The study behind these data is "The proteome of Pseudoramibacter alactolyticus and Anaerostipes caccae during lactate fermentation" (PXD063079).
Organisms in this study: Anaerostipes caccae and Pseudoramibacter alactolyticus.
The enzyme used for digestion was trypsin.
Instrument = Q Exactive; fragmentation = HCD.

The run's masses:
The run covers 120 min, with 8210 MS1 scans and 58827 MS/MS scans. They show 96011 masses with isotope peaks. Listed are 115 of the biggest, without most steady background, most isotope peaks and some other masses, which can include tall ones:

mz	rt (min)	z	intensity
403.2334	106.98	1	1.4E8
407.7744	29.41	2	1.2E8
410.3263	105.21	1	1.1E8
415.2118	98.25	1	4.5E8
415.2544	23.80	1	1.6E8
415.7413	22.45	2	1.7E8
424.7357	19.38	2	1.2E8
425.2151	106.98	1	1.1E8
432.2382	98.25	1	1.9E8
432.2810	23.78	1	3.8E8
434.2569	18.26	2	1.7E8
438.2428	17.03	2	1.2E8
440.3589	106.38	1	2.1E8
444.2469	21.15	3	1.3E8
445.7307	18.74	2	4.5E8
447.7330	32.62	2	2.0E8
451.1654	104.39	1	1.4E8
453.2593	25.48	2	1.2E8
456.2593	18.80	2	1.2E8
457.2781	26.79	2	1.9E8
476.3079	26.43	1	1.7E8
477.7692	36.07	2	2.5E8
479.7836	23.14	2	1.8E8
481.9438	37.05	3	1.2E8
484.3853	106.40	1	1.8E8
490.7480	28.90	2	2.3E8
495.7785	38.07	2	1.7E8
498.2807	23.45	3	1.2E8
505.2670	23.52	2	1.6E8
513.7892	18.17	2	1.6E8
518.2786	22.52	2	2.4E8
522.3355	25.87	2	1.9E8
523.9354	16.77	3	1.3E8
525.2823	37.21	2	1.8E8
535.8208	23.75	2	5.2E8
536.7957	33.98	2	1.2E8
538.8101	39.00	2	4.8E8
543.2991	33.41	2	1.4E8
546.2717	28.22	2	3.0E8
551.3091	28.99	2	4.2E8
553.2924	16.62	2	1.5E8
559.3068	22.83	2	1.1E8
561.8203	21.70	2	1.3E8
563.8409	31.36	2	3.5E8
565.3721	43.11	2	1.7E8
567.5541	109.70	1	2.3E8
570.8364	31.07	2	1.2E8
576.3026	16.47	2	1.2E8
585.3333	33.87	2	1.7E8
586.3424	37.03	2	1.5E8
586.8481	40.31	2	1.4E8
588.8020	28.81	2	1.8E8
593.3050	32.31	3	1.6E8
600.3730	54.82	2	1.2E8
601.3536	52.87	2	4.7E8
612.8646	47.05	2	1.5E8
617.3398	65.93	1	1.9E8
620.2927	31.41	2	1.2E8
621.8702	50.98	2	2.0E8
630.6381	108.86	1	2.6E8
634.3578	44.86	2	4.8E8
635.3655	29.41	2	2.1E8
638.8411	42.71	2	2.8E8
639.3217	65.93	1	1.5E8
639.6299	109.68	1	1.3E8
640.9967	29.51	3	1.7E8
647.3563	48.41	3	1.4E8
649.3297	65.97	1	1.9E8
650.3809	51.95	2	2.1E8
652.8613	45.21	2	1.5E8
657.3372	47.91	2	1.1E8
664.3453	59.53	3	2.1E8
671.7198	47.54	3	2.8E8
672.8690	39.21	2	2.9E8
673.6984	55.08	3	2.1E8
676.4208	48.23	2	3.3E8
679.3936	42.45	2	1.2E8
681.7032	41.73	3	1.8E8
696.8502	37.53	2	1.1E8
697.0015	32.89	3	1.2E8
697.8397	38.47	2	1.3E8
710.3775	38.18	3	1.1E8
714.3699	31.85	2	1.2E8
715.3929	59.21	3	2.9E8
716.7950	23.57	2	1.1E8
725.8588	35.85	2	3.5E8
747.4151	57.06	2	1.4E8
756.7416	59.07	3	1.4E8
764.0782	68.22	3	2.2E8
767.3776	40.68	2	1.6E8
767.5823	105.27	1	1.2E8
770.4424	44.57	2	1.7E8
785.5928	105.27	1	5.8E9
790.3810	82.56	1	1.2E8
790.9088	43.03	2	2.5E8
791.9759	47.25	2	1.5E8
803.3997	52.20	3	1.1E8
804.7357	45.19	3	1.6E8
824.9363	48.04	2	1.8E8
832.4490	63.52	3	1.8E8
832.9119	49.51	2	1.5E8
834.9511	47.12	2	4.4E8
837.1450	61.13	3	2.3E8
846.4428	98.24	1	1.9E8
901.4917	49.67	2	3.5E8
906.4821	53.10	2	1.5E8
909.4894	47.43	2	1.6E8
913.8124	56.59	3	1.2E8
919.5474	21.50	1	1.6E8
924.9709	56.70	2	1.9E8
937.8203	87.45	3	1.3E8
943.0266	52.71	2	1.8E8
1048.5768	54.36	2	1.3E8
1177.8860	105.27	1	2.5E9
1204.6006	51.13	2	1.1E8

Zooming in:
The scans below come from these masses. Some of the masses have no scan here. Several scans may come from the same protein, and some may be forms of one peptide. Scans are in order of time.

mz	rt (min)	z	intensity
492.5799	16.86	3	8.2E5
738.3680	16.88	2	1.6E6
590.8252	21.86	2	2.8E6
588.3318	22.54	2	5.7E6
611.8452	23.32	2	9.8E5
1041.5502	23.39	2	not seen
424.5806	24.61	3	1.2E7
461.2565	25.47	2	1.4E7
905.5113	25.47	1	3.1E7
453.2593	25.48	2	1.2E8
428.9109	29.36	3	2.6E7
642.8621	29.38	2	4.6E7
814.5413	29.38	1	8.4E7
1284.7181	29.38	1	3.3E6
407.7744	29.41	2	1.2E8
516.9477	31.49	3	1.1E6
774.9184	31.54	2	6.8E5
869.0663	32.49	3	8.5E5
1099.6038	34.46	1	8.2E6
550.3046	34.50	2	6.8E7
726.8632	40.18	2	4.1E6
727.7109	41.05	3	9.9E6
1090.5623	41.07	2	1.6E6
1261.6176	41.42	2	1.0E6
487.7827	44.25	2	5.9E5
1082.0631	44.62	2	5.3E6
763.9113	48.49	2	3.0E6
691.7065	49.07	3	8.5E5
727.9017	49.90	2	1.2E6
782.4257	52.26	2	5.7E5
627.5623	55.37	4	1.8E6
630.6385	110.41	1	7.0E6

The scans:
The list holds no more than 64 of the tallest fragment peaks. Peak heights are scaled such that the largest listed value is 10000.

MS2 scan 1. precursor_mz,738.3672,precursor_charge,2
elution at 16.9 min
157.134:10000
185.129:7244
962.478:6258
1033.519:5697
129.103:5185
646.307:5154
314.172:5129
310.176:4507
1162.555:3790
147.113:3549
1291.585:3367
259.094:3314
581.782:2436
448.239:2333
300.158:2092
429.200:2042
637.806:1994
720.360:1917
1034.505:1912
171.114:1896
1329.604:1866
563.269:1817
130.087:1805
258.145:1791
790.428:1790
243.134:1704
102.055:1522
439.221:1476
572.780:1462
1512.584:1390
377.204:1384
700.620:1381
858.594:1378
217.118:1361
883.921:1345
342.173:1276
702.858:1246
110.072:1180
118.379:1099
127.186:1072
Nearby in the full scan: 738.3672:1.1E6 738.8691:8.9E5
Labelled peaks:
102.055	immonium E
129.103	y(1)-H2O
130.087	y(1)-NH3
147.113	y(1)
157.134	a(2)
185.129	b(2)
243.134	int LE
258.145	y(2)-H2O
259.094	int EE
314.172	b(3)
377.204	y(3)
448.239	y(4)
563.269	y(5)
572.780	y(11)-H2O++
581.782	y(11)++
646.307	y(12)++
702.858	y(13)++
790.428	y(7)
962.478	y(9)
1033.519	y(10)
1162.555	y(11)
1291.585	y(12)
1329.604	b(13)
Candidates: {"ALEEAGDKVDATEK": "very strong, 99%"}

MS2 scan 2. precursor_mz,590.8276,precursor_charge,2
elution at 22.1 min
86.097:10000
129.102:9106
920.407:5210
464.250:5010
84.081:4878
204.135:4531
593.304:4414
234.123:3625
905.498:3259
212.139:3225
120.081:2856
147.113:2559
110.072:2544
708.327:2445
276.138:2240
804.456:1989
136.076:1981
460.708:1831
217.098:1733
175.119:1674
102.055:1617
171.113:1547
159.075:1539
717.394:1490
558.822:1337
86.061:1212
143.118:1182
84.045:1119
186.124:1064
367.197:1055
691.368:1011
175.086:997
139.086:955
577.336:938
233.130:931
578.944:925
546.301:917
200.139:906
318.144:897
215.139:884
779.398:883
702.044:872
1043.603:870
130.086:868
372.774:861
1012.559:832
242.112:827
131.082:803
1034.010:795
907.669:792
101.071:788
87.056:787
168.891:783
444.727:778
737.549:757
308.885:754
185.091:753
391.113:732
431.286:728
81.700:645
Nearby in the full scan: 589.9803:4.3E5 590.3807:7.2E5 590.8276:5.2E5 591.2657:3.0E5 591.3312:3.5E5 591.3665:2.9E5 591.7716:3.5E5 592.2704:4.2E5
Labelled peaks:
84.081	immonium K-NH3
86.097	immonium L/I
87.056	immonium N
129.102	y(1)-H2O
130.086	y(1)-NH3
136.076	immonium Y
147.113	y(1)
186.124	y(2)-H2O
204.135	y(2)
212.139	b(2)-CH4SO
276.138	b(2)
318.144	int PYG
367.197	y(3)
464.250	y(4)
558.822	prec-CH4SO++
577.336	y(5)
691.368	y(6)
717.394	b(6)
804.456	y(7)
905.498	y(8)
Candidates: {"M(ox)KTINLPYGK": "very strong, 99%"}

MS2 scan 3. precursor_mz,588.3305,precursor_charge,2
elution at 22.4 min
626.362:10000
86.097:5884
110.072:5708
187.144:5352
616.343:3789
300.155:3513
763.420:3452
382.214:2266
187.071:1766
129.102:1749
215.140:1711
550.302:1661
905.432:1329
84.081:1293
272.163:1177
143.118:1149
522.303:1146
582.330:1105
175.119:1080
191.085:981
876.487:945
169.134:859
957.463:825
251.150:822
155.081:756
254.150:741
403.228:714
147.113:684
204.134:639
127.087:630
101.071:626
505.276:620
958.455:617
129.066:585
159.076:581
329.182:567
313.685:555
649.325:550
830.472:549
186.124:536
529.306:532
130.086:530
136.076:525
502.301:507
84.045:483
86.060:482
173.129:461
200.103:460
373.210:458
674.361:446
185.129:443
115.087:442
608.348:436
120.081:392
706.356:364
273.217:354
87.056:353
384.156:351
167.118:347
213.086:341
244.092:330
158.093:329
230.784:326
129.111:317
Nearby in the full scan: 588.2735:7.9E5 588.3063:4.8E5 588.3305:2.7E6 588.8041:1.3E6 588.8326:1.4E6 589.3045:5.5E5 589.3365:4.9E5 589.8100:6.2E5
Labelled peaks:
86.097	immonium L/I
110.072	immonium H
158.093	y(1)-NH3
159.076	a(2)
175.119	y(1)
185.129	int AL
187.071	b(2)
251.150	int LH
254.150	int PVG
272.163	a(3)
300.155	b(3)
313.685	y(6)++
373.210	y(7)-H2O++
382.214	y(7)++
522.303	y(10)-NH3++
529.306	y(5)
550.302	b(5)
608.348	y(6)-H2O
626.362	y(6)
763.420	y(7)
Candidates: {"DALLHPVGTPR": "very strong, 99%"}

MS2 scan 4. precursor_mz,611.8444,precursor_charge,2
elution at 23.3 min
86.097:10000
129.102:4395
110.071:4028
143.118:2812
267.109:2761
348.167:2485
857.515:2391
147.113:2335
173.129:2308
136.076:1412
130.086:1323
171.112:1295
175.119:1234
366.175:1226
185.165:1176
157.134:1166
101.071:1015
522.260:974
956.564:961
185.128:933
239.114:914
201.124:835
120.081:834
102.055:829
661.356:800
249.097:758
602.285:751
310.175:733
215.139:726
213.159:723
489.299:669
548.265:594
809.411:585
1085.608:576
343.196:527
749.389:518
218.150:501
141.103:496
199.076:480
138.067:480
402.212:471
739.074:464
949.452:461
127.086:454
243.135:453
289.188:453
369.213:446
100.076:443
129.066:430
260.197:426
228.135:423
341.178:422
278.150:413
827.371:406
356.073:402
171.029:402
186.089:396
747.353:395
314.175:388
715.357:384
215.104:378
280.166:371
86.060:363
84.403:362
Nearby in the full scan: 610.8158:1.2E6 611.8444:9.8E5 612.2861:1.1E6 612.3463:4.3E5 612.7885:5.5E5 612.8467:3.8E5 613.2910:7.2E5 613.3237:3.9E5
Labelled peaks:
86.097	immonium L/I
101.071	immonium Q
102.055	immonium E
110.071	immonium H
129.102	y(1)-H2O
130.086	y(1)-NH3
147.113	y(1)
157.134	int LA-CO
173.129	int SL-CO
185.128	int LA
201.124	int SL
239.114	a(2)
249.097	b(2)-H2O
260.197	y(2)
267.109	b(2)
343.196	int TQL
348.167	b(3)-H2O
366.175	b(3)
369.213	int PSLA
489.299	y(4)
857.515	y(8)
956.564	y(9)
1085.608	y(10)
Candidates: {"HEVPSLATQLK": "very strong, 99%"}

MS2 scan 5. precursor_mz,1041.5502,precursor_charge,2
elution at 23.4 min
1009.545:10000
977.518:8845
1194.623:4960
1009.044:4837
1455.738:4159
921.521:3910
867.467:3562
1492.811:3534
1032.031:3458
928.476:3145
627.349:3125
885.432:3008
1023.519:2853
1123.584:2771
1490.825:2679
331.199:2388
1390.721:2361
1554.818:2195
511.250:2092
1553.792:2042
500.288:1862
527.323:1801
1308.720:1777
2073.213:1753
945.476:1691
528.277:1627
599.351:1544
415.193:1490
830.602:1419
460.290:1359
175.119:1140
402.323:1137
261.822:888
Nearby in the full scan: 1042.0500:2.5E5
Labelled peaks:
331.199	y(3)
415.193	b(4)
511.250	b(5)-NH3
527.323	y(5)
528.277	b(5)
599.351	a(6)
627.349	b(6)
921.521	y(8)
1009.044	prec-CH4SO++
1009.545	prec-CH4SO++ iso1
1032.031	prec-H2O++
1123.584	y(10)
1194.623	y(11)
1553.792	y(14)
Candidates: {"GKDNIVM(ox)IASDHTRPVPSK via the M+1 peak": "strong, 90%"}

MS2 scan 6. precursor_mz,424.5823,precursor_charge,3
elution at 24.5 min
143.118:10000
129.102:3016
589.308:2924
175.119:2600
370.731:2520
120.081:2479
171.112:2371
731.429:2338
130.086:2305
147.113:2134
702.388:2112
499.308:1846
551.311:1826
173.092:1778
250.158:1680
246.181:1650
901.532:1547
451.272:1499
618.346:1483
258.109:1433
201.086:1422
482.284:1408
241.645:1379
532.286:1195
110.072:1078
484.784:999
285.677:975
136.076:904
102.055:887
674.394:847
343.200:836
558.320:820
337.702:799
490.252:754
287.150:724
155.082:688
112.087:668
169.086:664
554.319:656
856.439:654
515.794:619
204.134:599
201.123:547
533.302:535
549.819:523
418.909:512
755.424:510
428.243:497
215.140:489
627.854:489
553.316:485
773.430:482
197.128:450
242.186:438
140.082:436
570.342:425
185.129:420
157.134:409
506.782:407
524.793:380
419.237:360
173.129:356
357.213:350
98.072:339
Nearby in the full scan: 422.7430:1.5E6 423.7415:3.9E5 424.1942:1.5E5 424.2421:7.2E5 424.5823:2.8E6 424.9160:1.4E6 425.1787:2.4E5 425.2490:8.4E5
Labelled peaks:
112.087	immonium R-NH3
120.081	immonium F
175.119	y(1)
241.645	y(4)-NH3++
250.158	y(4)++
285.677	y(5)++
287.150	b(2)-NH3
370.731	y(7)++
418.909	prec-NH3+++
419.237	y(8)-H2O++
428.243	y(8)++
482.284	y(4)-NH3
484.784	y(9)++
499.308	y(4)
532.286	b(4)
553.316	y(5)-NH3
554.319	y(10)-NH3++
570.342	y(5)
589.308	b(5)
674.394	a(6)
702.388	b(6)
755.424	b(7)-H2O
773.430	b(7)
Candidates: {"FRLDGIAPARR": "very strong, 99%"}

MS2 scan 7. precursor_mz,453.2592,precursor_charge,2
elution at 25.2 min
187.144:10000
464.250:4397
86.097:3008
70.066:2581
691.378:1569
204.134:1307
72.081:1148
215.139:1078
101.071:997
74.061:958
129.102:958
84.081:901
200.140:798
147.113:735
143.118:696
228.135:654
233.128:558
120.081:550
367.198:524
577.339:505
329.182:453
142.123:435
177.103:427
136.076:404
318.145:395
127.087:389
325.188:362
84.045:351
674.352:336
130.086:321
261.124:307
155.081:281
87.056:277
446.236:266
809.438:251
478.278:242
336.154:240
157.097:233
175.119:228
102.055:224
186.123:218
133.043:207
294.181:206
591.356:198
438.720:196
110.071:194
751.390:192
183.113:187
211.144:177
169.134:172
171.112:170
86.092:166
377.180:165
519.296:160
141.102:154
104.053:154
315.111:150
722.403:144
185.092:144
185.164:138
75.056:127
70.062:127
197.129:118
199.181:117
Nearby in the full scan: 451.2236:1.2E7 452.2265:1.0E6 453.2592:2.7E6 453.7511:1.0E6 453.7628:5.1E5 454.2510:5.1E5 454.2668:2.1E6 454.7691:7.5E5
Against scan 2, this peptide measures about 275.14 Da lighter. Recurring here: scan 2's y(1), y(2), y(3), y(4), y(5) and y(6).
Labelled peaks:
70.066	immonium P
74.061	a(1)
84.081	immonium K-NH3
86.097	immonium L/I
87.056	immonium N
129.102	y(1)-H2O
130.086	y(1)-NH3
136.076	immonium Y
147.113	y(1)
186.123	y(2)-H2O
187.144	a(2)
197.129	b(2)-H2O
200.140	int IN-CO
204.134	y(2)
211.144	int LP
215.139	b(2)
228.135	int IN
233.128	int PY-CO
261.124	int PY
318.145	int PYG
325.188	int NLP
329.182	b(3)
367.198	y(3)
464.250	y(4)
577.339	y(5)
674.352	y(6)-NH3
691.378	y(6)
Candidates: {"TINLPYGK": "very strong, 99%"}

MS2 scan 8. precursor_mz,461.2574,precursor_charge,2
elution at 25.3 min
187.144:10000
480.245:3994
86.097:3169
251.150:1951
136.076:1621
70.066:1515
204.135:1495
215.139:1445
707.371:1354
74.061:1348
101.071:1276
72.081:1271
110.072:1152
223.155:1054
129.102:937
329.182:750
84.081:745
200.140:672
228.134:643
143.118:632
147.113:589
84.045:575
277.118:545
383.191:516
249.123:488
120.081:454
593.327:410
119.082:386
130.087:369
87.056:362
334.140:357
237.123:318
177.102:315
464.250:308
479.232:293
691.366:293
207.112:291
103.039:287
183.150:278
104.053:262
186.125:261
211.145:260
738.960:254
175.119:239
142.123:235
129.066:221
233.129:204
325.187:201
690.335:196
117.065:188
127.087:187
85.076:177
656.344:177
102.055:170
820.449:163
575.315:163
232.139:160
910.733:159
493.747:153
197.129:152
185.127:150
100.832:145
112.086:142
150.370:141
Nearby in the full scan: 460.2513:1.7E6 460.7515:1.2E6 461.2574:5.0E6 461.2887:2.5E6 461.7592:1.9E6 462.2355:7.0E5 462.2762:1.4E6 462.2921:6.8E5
Labelled peaks:
70.066	immonium P
74.061	a(1)
84.081	immonium K-NH3
86.097	immonium L/I
87.056	immonium N
129.102	y(1)-H2O
130.087	y(1)-NH3
136.076	immonium Y
147.113	y(1)
186.125	y(2)-H2O
187.144	a(2)
197.129	b(2)-H2O
200.140	int IN-CO
204.135	y(2)
215.139	b(2)
228.134	int IN
249.123	int P(ox)Y-CO
277.118	int P(ox)Y
329.182	b(3)
334.140	int P(ox)YG
480.245	y(4)
593.327	y(5)
707.371	y(6)
820.449	y(7)
Candidates: {"TINLP(ox)YGK": "weak, 50%"}

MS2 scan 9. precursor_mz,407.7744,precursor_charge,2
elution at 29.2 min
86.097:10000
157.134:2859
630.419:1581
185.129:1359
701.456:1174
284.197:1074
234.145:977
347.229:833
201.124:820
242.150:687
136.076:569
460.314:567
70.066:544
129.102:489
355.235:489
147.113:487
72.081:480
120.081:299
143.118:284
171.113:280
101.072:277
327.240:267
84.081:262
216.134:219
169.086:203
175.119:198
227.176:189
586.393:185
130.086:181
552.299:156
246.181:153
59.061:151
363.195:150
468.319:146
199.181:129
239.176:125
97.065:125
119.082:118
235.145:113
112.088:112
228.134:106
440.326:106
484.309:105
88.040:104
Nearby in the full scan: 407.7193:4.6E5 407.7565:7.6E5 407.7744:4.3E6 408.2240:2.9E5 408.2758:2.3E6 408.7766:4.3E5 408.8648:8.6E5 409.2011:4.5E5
Labelled peaks:
84.081	immonium K-NH3
86.097	immonium L/I
129.102	y(1)-H2O
130.086	y(1)-NH3
143.118	int GI-CO
147.113	y(1)
157.134	a(2)
171.113	int GI
185.129	b(2)
199.181	int IL-CO
201.124	int LS
216.134	y(2)-H2O
227.176	int IL
234.145	y(2)
242.150	b(3)
284.197	int GIL
327.240	a(4)
347.229	y(3)
355.235	b(4)
440.326	a(5)
460.314	y(4)
468.319	b(5)
630.419	y(6)
701.456	y(7)
Candidates: {"LAGILLSK": "very strong, 99%"}

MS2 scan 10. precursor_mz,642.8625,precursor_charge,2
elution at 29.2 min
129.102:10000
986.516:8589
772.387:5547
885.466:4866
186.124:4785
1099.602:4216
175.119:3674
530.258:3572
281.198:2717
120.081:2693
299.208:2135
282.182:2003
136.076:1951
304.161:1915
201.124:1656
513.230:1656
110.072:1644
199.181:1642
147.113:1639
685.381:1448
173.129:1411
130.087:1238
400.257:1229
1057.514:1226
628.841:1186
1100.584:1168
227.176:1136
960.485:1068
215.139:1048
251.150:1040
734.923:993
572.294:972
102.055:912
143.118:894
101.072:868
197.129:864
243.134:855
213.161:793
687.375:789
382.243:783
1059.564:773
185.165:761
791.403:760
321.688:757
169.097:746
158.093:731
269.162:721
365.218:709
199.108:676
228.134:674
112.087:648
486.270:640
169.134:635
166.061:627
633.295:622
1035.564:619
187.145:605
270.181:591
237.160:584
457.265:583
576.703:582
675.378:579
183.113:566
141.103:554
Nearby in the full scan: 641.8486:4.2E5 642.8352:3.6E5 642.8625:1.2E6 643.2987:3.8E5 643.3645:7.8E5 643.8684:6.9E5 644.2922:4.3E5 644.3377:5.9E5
Labelled peaks:
102.055	immonium E
112.087	immonium R-NH3
158.093	y(1)-NH3
169.097	b(2)-NH3
175.119	y(1)
186.124	b(2)
187.145	int LT-CO
197.129	int LT-H2O
215.139	int LT
243.134	int IE
281.198	b(3)-H2O
282.182	b(3)-NH3
299.208	b(3)
304.161	y(2)
382.243	b(4)-H2O
400.257	b(4)
457.265	int LTIE
513.230	y(4)-NH3
530.258	y(4)
772.387	y(6)
885.466	y(7)
986.516	y(8)
1099.602	y(9)
Candidates: {"GKLTIEIPEER": "very strong, 99%"}

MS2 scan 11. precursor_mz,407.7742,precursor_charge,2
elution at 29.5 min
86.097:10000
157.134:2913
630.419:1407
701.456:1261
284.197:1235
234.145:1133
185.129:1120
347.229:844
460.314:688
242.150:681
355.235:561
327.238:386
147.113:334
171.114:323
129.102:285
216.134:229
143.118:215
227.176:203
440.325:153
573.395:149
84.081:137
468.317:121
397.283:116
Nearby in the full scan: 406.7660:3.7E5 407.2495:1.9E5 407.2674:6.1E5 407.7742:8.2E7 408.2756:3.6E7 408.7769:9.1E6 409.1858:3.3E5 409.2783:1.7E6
Same precursor as scan 9 and at about the same time. Recurring here: scan 9's b(4), b(5), y(1), y(2), y(3), y(4), y(6) and y(7).
Labelled peaks:
84.081	immonium K-NH3
86.097	immonium L/I
129.102	y(1)-H2O
143.118	int GI-CO
147.113	y(1)
157.134	a(2)
171.114	int GI
185.129	b(2)
216.134	y(2)-H2O
227.176	int IL
234.145	y(2)
242.150	b(3)
284.197	int GIL
327.238	a(4)
347.229	y(3)
355.235	b(4)
397.283	int GILL
440.325	a(5)
460.314	y(4)
468.317	b(5)
573.395	y(5)
630.419	y(6)
701.456	y(7)
Candidates: {"LAGILLSK": "very strong, 99%"}

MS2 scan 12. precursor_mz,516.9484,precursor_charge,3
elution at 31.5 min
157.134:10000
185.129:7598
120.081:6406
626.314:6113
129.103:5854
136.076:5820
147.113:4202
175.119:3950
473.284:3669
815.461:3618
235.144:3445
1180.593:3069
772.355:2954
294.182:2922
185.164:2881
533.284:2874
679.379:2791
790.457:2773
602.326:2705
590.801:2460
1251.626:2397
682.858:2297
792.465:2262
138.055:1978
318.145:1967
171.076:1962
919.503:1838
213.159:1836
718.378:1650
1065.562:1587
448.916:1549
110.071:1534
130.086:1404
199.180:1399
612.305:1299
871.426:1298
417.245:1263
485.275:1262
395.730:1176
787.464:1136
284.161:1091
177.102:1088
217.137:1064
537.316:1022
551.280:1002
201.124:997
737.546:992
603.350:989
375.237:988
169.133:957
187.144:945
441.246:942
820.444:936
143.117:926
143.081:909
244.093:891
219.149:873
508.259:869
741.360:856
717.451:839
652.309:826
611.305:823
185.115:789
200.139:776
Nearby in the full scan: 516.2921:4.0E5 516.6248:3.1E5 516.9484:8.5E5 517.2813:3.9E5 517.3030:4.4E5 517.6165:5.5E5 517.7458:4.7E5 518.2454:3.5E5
Labelled peaks:
120.081	immonium F
129.103	y(1)-H2O
130.086	y(1)-NH3
147.113	y(1)
157.134	a(2)
185.129	b(2)
244.093	int ADG
294.182	y(2)
533.284	y(9)++
551.280	y(4)
590.801	y(10)++
626.314	y(11)++
679.379	y(5)
682.858	y(12)++
718.378	y(13)++
792.465	y(6)
1065.562	y(9)
1180.593	y(10)
1251.626	y(11)
Candidates: {"IAIADGDTIKQEFK": "very strong, 99%"}

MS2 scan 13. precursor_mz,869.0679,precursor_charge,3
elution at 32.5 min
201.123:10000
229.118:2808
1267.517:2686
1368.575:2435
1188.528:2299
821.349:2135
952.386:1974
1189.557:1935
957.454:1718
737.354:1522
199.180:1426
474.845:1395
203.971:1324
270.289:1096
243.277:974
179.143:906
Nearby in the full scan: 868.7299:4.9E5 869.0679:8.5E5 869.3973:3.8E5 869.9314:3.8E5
Labelled peaks:
201.123	a(2)
229.118	b(2)
821.349	y(7)
952.386	y(8)
1188.528	y(23)++
1267.517	y(12)
1368.575	y(13)
Candidates: {"DLGTGAEQHITITGGSNMSDEDIDK via the M+1 peak": "weak, 60%"}

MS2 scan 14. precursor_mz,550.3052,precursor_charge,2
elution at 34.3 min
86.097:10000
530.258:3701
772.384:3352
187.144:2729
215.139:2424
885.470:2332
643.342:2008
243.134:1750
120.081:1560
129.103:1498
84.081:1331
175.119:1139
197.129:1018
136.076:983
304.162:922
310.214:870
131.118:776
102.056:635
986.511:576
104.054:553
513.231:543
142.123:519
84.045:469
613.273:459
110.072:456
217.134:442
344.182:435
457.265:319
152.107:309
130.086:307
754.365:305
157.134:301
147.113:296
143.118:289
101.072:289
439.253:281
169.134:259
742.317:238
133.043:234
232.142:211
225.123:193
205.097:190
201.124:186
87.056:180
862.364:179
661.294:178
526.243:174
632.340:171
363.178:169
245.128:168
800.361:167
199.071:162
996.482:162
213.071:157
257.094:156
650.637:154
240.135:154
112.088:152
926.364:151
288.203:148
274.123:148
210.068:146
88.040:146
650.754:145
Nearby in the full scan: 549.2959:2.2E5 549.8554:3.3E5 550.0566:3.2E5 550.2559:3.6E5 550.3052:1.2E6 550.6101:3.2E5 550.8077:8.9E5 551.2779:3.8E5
Compared with scan 10, the neutral mass is about 185.11 Da lighter. Shared peaks include scan 10's y(1), y(2), y(4), y(6), y(7) and y(8). Moved by the same mass: that scan's b(4) to 215.139 (b(2) here).
Labelled peaks:
84.045	immonium E-H2O
86.097	immonium L/I
102.056	immonium E
112.088	immonium R-NH3
175.119	y(1)
187.144	a(2)
197.129	b(2)-H2O
215.139	b(2)
225.123	int IE-H2O
243.134	int IE
304.162	y(2)
310.214	b(3)-H2O
344.182	int TIE
439.253	b(4)-H2O
457.265	b(4)
513.231	y(4)-NH3
530.258	y(4)
643.342	y(5)
772.384	y(6)
885.470	y(7)
986.511	y(8)
Candidates: {"LTIEIPEER": "very strong, 99%"}

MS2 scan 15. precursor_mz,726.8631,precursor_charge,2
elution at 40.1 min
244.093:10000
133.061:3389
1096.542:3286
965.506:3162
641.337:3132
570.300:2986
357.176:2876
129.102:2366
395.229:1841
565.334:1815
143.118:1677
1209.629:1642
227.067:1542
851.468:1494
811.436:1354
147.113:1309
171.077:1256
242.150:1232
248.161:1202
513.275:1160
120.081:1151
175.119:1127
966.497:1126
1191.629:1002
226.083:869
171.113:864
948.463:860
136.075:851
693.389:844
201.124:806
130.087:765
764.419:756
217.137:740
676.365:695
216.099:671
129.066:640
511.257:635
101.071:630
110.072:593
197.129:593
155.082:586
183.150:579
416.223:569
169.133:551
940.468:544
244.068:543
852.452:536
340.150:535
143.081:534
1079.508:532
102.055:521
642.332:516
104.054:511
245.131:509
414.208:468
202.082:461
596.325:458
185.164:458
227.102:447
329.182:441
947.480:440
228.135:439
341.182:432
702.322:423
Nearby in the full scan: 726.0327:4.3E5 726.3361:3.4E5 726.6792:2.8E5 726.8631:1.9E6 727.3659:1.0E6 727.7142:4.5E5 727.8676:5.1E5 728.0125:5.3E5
Labelled peaks:
101.071	immonium Q
104.054	immonium M
120.081	immonium F
129.102	y(1)-H2O
130.087	y(1)-NH3
143.118	int GL-CO
147.113	y(1)
171.113	int GL
202.082	int NS
216.099	a(2)
217.137	int LM-CO
226.083	b(2)-H2O
227.067	b(2)-NH3
242.150	int QL
244.093	b(2)
245.131	int LM
248.161	y(2)
329.182	a(3)
340.150	b(3)-NH3
357.176	b(3)
395.229	y(3)
565.334	y(5)
676.365	y(6)-NH3
693.389	y(6)
851.468	y(8)
965.506	y(9)
1096.542	y(10)
1191.629	y(11)-H2O
1209.629	y(11)
Candidates: {"DQLMNSAQGLFTK": "very strong, 99%"}

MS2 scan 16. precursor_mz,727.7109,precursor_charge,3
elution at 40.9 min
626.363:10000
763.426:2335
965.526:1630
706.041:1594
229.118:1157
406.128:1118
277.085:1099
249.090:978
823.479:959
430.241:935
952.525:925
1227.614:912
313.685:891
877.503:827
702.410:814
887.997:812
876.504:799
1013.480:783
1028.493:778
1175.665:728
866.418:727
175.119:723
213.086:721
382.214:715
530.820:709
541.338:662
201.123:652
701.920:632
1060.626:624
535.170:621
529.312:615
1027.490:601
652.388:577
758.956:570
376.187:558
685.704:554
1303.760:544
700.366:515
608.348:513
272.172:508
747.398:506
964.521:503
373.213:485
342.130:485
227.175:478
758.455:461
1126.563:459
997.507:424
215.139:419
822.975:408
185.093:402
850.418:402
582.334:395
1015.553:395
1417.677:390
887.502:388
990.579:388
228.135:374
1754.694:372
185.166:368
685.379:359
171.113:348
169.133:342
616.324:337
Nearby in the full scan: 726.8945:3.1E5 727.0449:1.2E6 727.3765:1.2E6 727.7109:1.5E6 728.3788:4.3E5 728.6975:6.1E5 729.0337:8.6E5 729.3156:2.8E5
Labelled peaks:
175.119	y(1)
213.086	b(2)-CH4SO
227.175	int LL
249.090	a(2)
272.172	y(2)
277.085	b(2)
313.685	y(6)++
342.130	b(3)-CH4SO
382.214	y(7)++
406.128	b(3)
430.241	y(4)
529.312	y(5)
530.820	y(10)++
535.170	b(4)
608.348	y(6)-H2O
626.363	y(6)
652.388	y(12)++
701.920	y(13)++
758.455	y(14)++
758.956	y(14)++ iso1
763.426	y(7)
822.975	y(15)++
823.479	y(15)++ iso1
876.504	y(8)
877.503	y(8) iso1
887.502	y(16)++
887.997	y(16)++ iso1
1060.626	y(10)
1175.665	y(11)
1303.760	y(12)
Candidates: {"M(ox)EEEELVKDALLHPVGTPR via the M+2 peak": "very strong, 99%"}

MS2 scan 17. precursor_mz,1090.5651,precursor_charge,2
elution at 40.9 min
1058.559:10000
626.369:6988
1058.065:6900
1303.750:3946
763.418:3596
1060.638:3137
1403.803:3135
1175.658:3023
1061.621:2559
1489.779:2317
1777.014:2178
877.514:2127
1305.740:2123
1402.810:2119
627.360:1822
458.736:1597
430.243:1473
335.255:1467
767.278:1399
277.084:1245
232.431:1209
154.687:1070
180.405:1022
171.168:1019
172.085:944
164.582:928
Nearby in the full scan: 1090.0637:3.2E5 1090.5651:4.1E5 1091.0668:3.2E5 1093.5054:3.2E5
Labelled peaks:
277.084	b(2)
430.243	y(4)
626.369	y(6)
763.418	y(7)
1058.065	prec-CH4SO++
1058.559	prec-CH4SO++ iso1
1060.638	y(10)
1175.658	y(11)
1303.750	y(12)
1402.810	y(13)
1403.803	y(13) iso1
Candidates: {"M(ox)EEEELVKDALLHPVGTPR via the M+1 peak": "strong, 90%"}

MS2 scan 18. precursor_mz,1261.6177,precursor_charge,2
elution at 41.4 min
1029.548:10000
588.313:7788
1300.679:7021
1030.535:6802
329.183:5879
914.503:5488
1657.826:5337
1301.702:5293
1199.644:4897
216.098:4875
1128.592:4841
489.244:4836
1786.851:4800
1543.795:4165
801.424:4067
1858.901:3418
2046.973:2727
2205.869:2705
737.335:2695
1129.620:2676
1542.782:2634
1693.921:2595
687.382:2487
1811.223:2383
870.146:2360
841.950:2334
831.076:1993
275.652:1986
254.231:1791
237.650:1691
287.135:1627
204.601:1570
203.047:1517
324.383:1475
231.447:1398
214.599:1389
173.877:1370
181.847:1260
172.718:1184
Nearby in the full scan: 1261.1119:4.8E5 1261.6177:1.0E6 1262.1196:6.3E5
Labelled peaks:
216.098	b(2)
287.135	y(2)-NH3
329.183	b(3)
489.244	y(4)
588.313	y(5)
687.382	y(6)
801.424	y(7)
914.503	y(8)
1029.548	y(9)
1128.592	y(10)
1199.644	y(11)
1300.679	y(12)
1542.782	y(14)
1543.795	y(14) iso1
1657.826	y(15)
1786.851	y(16)
Candidates: {"SQIFSTAEDNQTAVDINVVQGER via the M+1 peak": "very strong, 99%"}

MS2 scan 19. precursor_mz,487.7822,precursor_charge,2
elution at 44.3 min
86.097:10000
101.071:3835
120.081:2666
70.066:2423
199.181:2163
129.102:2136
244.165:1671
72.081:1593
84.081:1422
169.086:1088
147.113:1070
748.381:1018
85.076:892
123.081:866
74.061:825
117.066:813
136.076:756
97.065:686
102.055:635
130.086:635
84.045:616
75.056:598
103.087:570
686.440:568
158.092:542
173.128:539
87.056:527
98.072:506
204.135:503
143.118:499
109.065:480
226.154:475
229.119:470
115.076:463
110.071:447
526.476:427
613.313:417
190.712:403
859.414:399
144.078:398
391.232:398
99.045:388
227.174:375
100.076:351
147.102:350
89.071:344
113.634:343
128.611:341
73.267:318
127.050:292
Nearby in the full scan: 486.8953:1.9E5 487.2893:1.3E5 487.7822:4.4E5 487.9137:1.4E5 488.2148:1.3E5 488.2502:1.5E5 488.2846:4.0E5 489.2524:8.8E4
Labelled peaks:
70.066	immonium P
84.045	immonium E-H2O
84.081	immonium K-NH3
86.097	immonium L/I
102.055	immonium E
120.081	immonium F
129.102	y(1)-H2O
130.086	y(1)-NH3
147.113	y(1)
199.181	a(2)
226.154	y(2)-H2O
227.174	b(2)
229.119	int LD
244.165	y(2)
391.232	y(3)
748.381	y(6)
Candidates: {"LLDLEFPK": "weak, 55%"}

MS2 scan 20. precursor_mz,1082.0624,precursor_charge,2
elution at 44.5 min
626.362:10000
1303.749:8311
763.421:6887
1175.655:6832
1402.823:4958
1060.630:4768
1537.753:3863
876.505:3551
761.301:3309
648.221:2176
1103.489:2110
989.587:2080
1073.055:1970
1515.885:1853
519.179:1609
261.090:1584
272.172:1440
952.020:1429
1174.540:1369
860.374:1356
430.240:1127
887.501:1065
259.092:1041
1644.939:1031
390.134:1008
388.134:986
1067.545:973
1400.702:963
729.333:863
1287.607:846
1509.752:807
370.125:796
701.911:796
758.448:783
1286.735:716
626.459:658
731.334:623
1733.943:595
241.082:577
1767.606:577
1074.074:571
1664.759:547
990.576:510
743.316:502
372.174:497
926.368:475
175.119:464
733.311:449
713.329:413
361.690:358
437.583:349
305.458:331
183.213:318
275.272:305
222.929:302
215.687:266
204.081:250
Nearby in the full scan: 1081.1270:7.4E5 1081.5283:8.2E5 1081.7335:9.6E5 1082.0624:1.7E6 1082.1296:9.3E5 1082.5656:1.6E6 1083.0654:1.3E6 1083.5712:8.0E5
Against scan 3, the neutral mass is about 987.46 Da heavier. Shared peaks include scan 3's y(1), y(6) and y(7). Moved by the same mass: that scan's b(2) to 1174.540 (b(10) here), b(3) to 1287.607 (b(11) here), b(5) to 1537.753 (b(13) here).
Labelled peaks:
175.119	y(1)
241.082	int EE-H2O
259.092	int EE
261.090	b(2)
272.172	y(2)
370.125	int EEE-H2O
372.174	int EEL
388.134	int EEE
390.134	b(3)
430.240	y(4)
519.179	b(4)
626.362	y(6)
648.221	b(5)
701.911	y(13)++
733.311	a(6)
758.448	y(14)++
761.301	b(6)
763.421	y(7)
860.374	b(7)
876.505	y(8)
887.501	y(16)++
952.020	y(17)++
989.587	y(9)
1060.630	y(10)
1073.055	prec-H2O++
1103.489	b(9)
1174.540	b(10)
1175.655	y(11)
1286.735	y(12)-NH3
1287.607	b(11)
1303.749	y(12)
1400.702	b(12)
1402.823	y(13)
1515.885	y(14)
1537.753	b(13)
1644.939	y(15)
Candidates: {"MEEEELVKDALLHPVGTPR": "very strong, 99%"}

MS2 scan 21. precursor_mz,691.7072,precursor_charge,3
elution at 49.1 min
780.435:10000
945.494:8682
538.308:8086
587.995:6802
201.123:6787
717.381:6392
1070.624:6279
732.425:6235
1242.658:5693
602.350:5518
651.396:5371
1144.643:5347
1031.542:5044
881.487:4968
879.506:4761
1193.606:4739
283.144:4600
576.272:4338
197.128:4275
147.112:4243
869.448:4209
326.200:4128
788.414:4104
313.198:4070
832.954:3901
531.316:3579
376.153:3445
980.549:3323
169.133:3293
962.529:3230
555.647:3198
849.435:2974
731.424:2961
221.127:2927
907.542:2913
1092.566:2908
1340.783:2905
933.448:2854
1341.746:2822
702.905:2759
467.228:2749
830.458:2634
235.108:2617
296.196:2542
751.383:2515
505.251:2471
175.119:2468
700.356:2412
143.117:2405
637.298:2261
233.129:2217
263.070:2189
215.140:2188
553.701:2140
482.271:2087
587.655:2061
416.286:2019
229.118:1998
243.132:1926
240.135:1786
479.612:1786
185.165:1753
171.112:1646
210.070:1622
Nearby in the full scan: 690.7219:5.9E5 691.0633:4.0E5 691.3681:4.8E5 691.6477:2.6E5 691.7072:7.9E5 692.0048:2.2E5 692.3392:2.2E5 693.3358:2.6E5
Labelled peaks:
147.112	y(1)
313.198	b(3)
326.200	b(6)++
416.286	y(4)
482.271	b(9)-NH3++
531.316	y(5)
538.308	b(5)
602.350	y(6)
651.396	b(6)
700.356	y(7)-NH3
717.381	y(7)
780.435	b(7)
830.458	y(8)
879.506	b(8)
945.494	y(9)
962.529	b(9)-H2O
980.549	b(9)
1092.566	y(10)
1193.606	y(11)
1242.658	b(11)
Candidates: {"RGVPQIEVTFDIDAN(deam)GIVK via the M+1 peak": "strong, 90%"}

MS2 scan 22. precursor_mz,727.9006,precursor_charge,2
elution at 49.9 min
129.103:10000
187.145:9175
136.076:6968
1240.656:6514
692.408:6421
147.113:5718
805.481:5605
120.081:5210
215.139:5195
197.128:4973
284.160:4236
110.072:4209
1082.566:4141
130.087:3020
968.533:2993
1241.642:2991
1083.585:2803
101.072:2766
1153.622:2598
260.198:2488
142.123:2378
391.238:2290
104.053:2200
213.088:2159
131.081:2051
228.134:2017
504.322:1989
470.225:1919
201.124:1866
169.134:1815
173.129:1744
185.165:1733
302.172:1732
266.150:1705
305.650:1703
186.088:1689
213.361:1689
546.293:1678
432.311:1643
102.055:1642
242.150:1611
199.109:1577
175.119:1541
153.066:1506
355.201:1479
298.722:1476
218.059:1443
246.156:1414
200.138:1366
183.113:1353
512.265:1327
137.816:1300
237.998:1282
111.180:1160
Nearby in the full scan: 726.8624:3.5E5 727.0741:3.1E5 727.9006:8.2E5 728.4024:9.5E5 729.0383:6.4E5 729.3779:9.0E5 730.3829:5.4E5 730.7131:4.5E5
Labelled peaks:
104.053	immonium M
129.103	y(1)-H2O
130.087	y(1)-NH3
136.076	immonium Y
147.113	y(1)
173.129	int LS-CO
183.113	int LS-H2O
186.088	int AN
187.145	a(2)
197.128	b(2)-H2O
201.124	int LS
215.139	b(2)
260.198	y(2)
284.160	b(3)-H2O
302.172	b(3)
355.201	b(4)-H2O
391.238	y(3)
470.225	b(5)-NH3
504.322	y(4)
692.408	y(6)
805.481	y(7)
1153.622	y(10)
1240.656	y(11)
Candidates: {"LTSANYLSTLMLK": "very strong, 99%"}

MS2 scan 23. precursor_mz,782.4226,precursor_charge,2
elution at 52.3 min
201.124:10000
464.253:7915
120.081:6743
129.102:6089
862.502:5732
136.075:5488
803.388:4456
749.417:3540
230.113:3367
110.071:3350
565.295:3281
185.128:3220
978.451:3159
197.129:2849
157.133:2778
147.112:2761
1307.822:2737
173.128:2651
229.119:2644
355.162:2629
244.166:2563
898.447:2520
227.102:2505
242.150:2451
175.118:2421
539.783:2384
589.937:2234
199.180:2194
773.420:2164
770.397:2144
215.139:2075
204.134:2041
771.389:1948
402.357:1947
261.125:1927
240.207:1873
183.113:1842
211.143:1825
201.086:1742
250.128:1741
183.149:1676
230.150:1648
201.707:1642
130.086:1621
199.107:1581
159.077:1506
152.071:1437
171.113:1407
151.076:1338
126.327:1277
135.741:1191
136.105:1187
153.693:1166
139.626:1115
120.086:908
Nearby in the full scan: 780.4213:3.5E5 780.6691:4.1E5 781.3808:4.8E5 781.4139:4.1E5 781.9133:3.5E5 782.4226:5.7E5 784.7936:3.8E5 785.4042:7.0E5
Labelled peaks:
129.102	y(1)-H2O
130.086	y(1)-NH3
136.075	immonium Y
147.112	y(1)
157.133	a(2)
185.128	b(2)
204.134	y(2)
230.113	int AGT
242.150	b(3)
464.253	y(4)
565.295	y(5)
749.417	y(7)
773.420	prec-H2O++
862.502	y(8)
Candidates: {"IAGTDMIIALTPYGK": "strong, 90%"}

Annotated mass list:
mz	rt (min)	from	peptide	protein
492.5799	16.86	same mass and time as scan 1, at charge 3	ALEEAGDKVDATEK	dnaK
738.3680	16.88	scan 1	ALEEAGDKVDATEK	dnaK
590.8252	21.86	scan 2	M(ox)KTINLPYGK	Uncharacterized protein (B0MCQ2)
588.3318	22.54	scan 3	DALLHPVGTPR	Uncharacterized protein (B0MCQ2)
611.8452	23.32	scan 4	HEVPSLATQLK	Arylsulfatase (B0MBL4)
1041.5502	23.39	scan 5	GKDNIVM(ox)IASDHTRPVPSK via the M+1 peak	Uncharacterized protein (B0MCQ2)
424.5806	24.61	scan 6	FRLDGIAPARR	dnaK
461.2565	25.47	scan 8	TINLP(ox)YGK (only a guess)	Uncharacterized protein (B0MCQ2), if the peptide is right
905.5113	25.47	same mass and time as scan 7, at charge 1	TINLPYGK	Uncharacterized protein (B0MCQ2)
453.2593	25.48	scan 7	TINLPYGK	Uncharacterized protein (B0MCQ2)
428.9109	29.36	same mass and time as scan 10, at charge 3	GKLTIEIPEER	Uncharacterized protein (B0MCQ2)
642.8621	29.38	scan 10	GKLTIEIPEER	Uncharacterized protein (B0MCQ2)
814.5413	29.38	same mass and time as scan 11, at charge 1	LAGILLSK	Uncharacterized protein (B0MCQ2)
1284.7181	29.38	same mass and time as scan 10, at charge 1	GKLTIEIPEER	Uncharacterized protein (B0MCQ2)
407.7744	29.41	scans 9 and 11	LAGILLSK	Uncharacterized protein (B0MCQ2)
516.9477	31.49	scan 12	IAIADGDTIKQEFK	Arylsulfatase (B0MBL4)
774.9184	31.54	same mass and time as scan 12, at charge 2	IAIADGDTIKQEFK	Arylsulfatase (B0MBL4)
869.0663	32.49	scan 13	DLGTGAEQHITITGGSNMSDEDIDK via the M+1 peak (uncertain)	dnaK, if the peptide is right
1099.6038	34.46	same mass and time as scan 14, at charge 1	LTIEIPEER	Uncharacterized protein (B0MCQ2)
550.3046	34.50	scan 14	LTIEIPEER	Uncharacterized protein (B0MCQ2)
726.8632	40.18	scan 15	DQLMNSAQGLFTK	dnaK
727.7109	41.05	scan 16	M(ox)EEEELVKDALLHPVGTPR via the M+2 peak	Uncharacterized protein (B0MCQ2)
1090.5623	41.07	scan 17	M(ox)EEEELVKDALLHPVGTPR via the M+1 peak	Uncharacterized protein (B0MCQ2)
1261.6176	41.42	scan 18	SQIFSTAEDNQTAVDINVVQGER via the M+1 peak	dnaK
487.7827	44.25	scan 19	LLDLEFPK (uncertain)	Ribulose bisphosphate carboxylase large chain, catalytic domain protein (E6MJM2), if the peptide is right
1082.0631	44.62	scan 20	MEEEELVKDALLHPVGTPR	Uncharacterized protein (B0MCQ2)
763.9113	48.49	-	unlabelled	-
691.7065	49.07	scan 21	RGVPQIEVTFDIDAN(deam)GIVK via the M+1 peak	dnaK
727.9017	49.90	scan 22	LTSANYLSTLMLK	Arylsulfatase (B0MBL4)
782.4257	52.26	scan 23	IAGTDMIIALTPYGK	Ribulose bisphosphate carboxylase large chain, catalytic domain protein (E6MJM2)
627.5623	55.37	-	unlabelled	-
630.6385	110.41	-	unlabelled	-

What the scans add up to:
- Scans 1, 6, 15, 18 and 21: 5 peptides of Chaperone protein DnaK (dnaK, B0ME07, Anaerostipes caccae). These scans cover residues 396-418, 430-458, 522-535 and 570-582 of its 619 residues. Scan 13 may belong here too.
- Scans 2, 3, 5, 7, 9, 10, 11, 14, 16, 17 and 20: 8 peptides of Uncharacterized protein (ANACAC_01344, B0MCQ2, Anaerostipes caccae). These scans cover residues 1-29, 37-55 and 62-80 of its 429 residues. Scan 8 may belong here too.
- Scans 4, 12 and 22: 3 peptides of Arylsulfatase (ANACAC_01035, B0MBL4, Anaerostipes caccae). These scans cover residues 61-74, 544-554 and 745-757 of its 832 residues.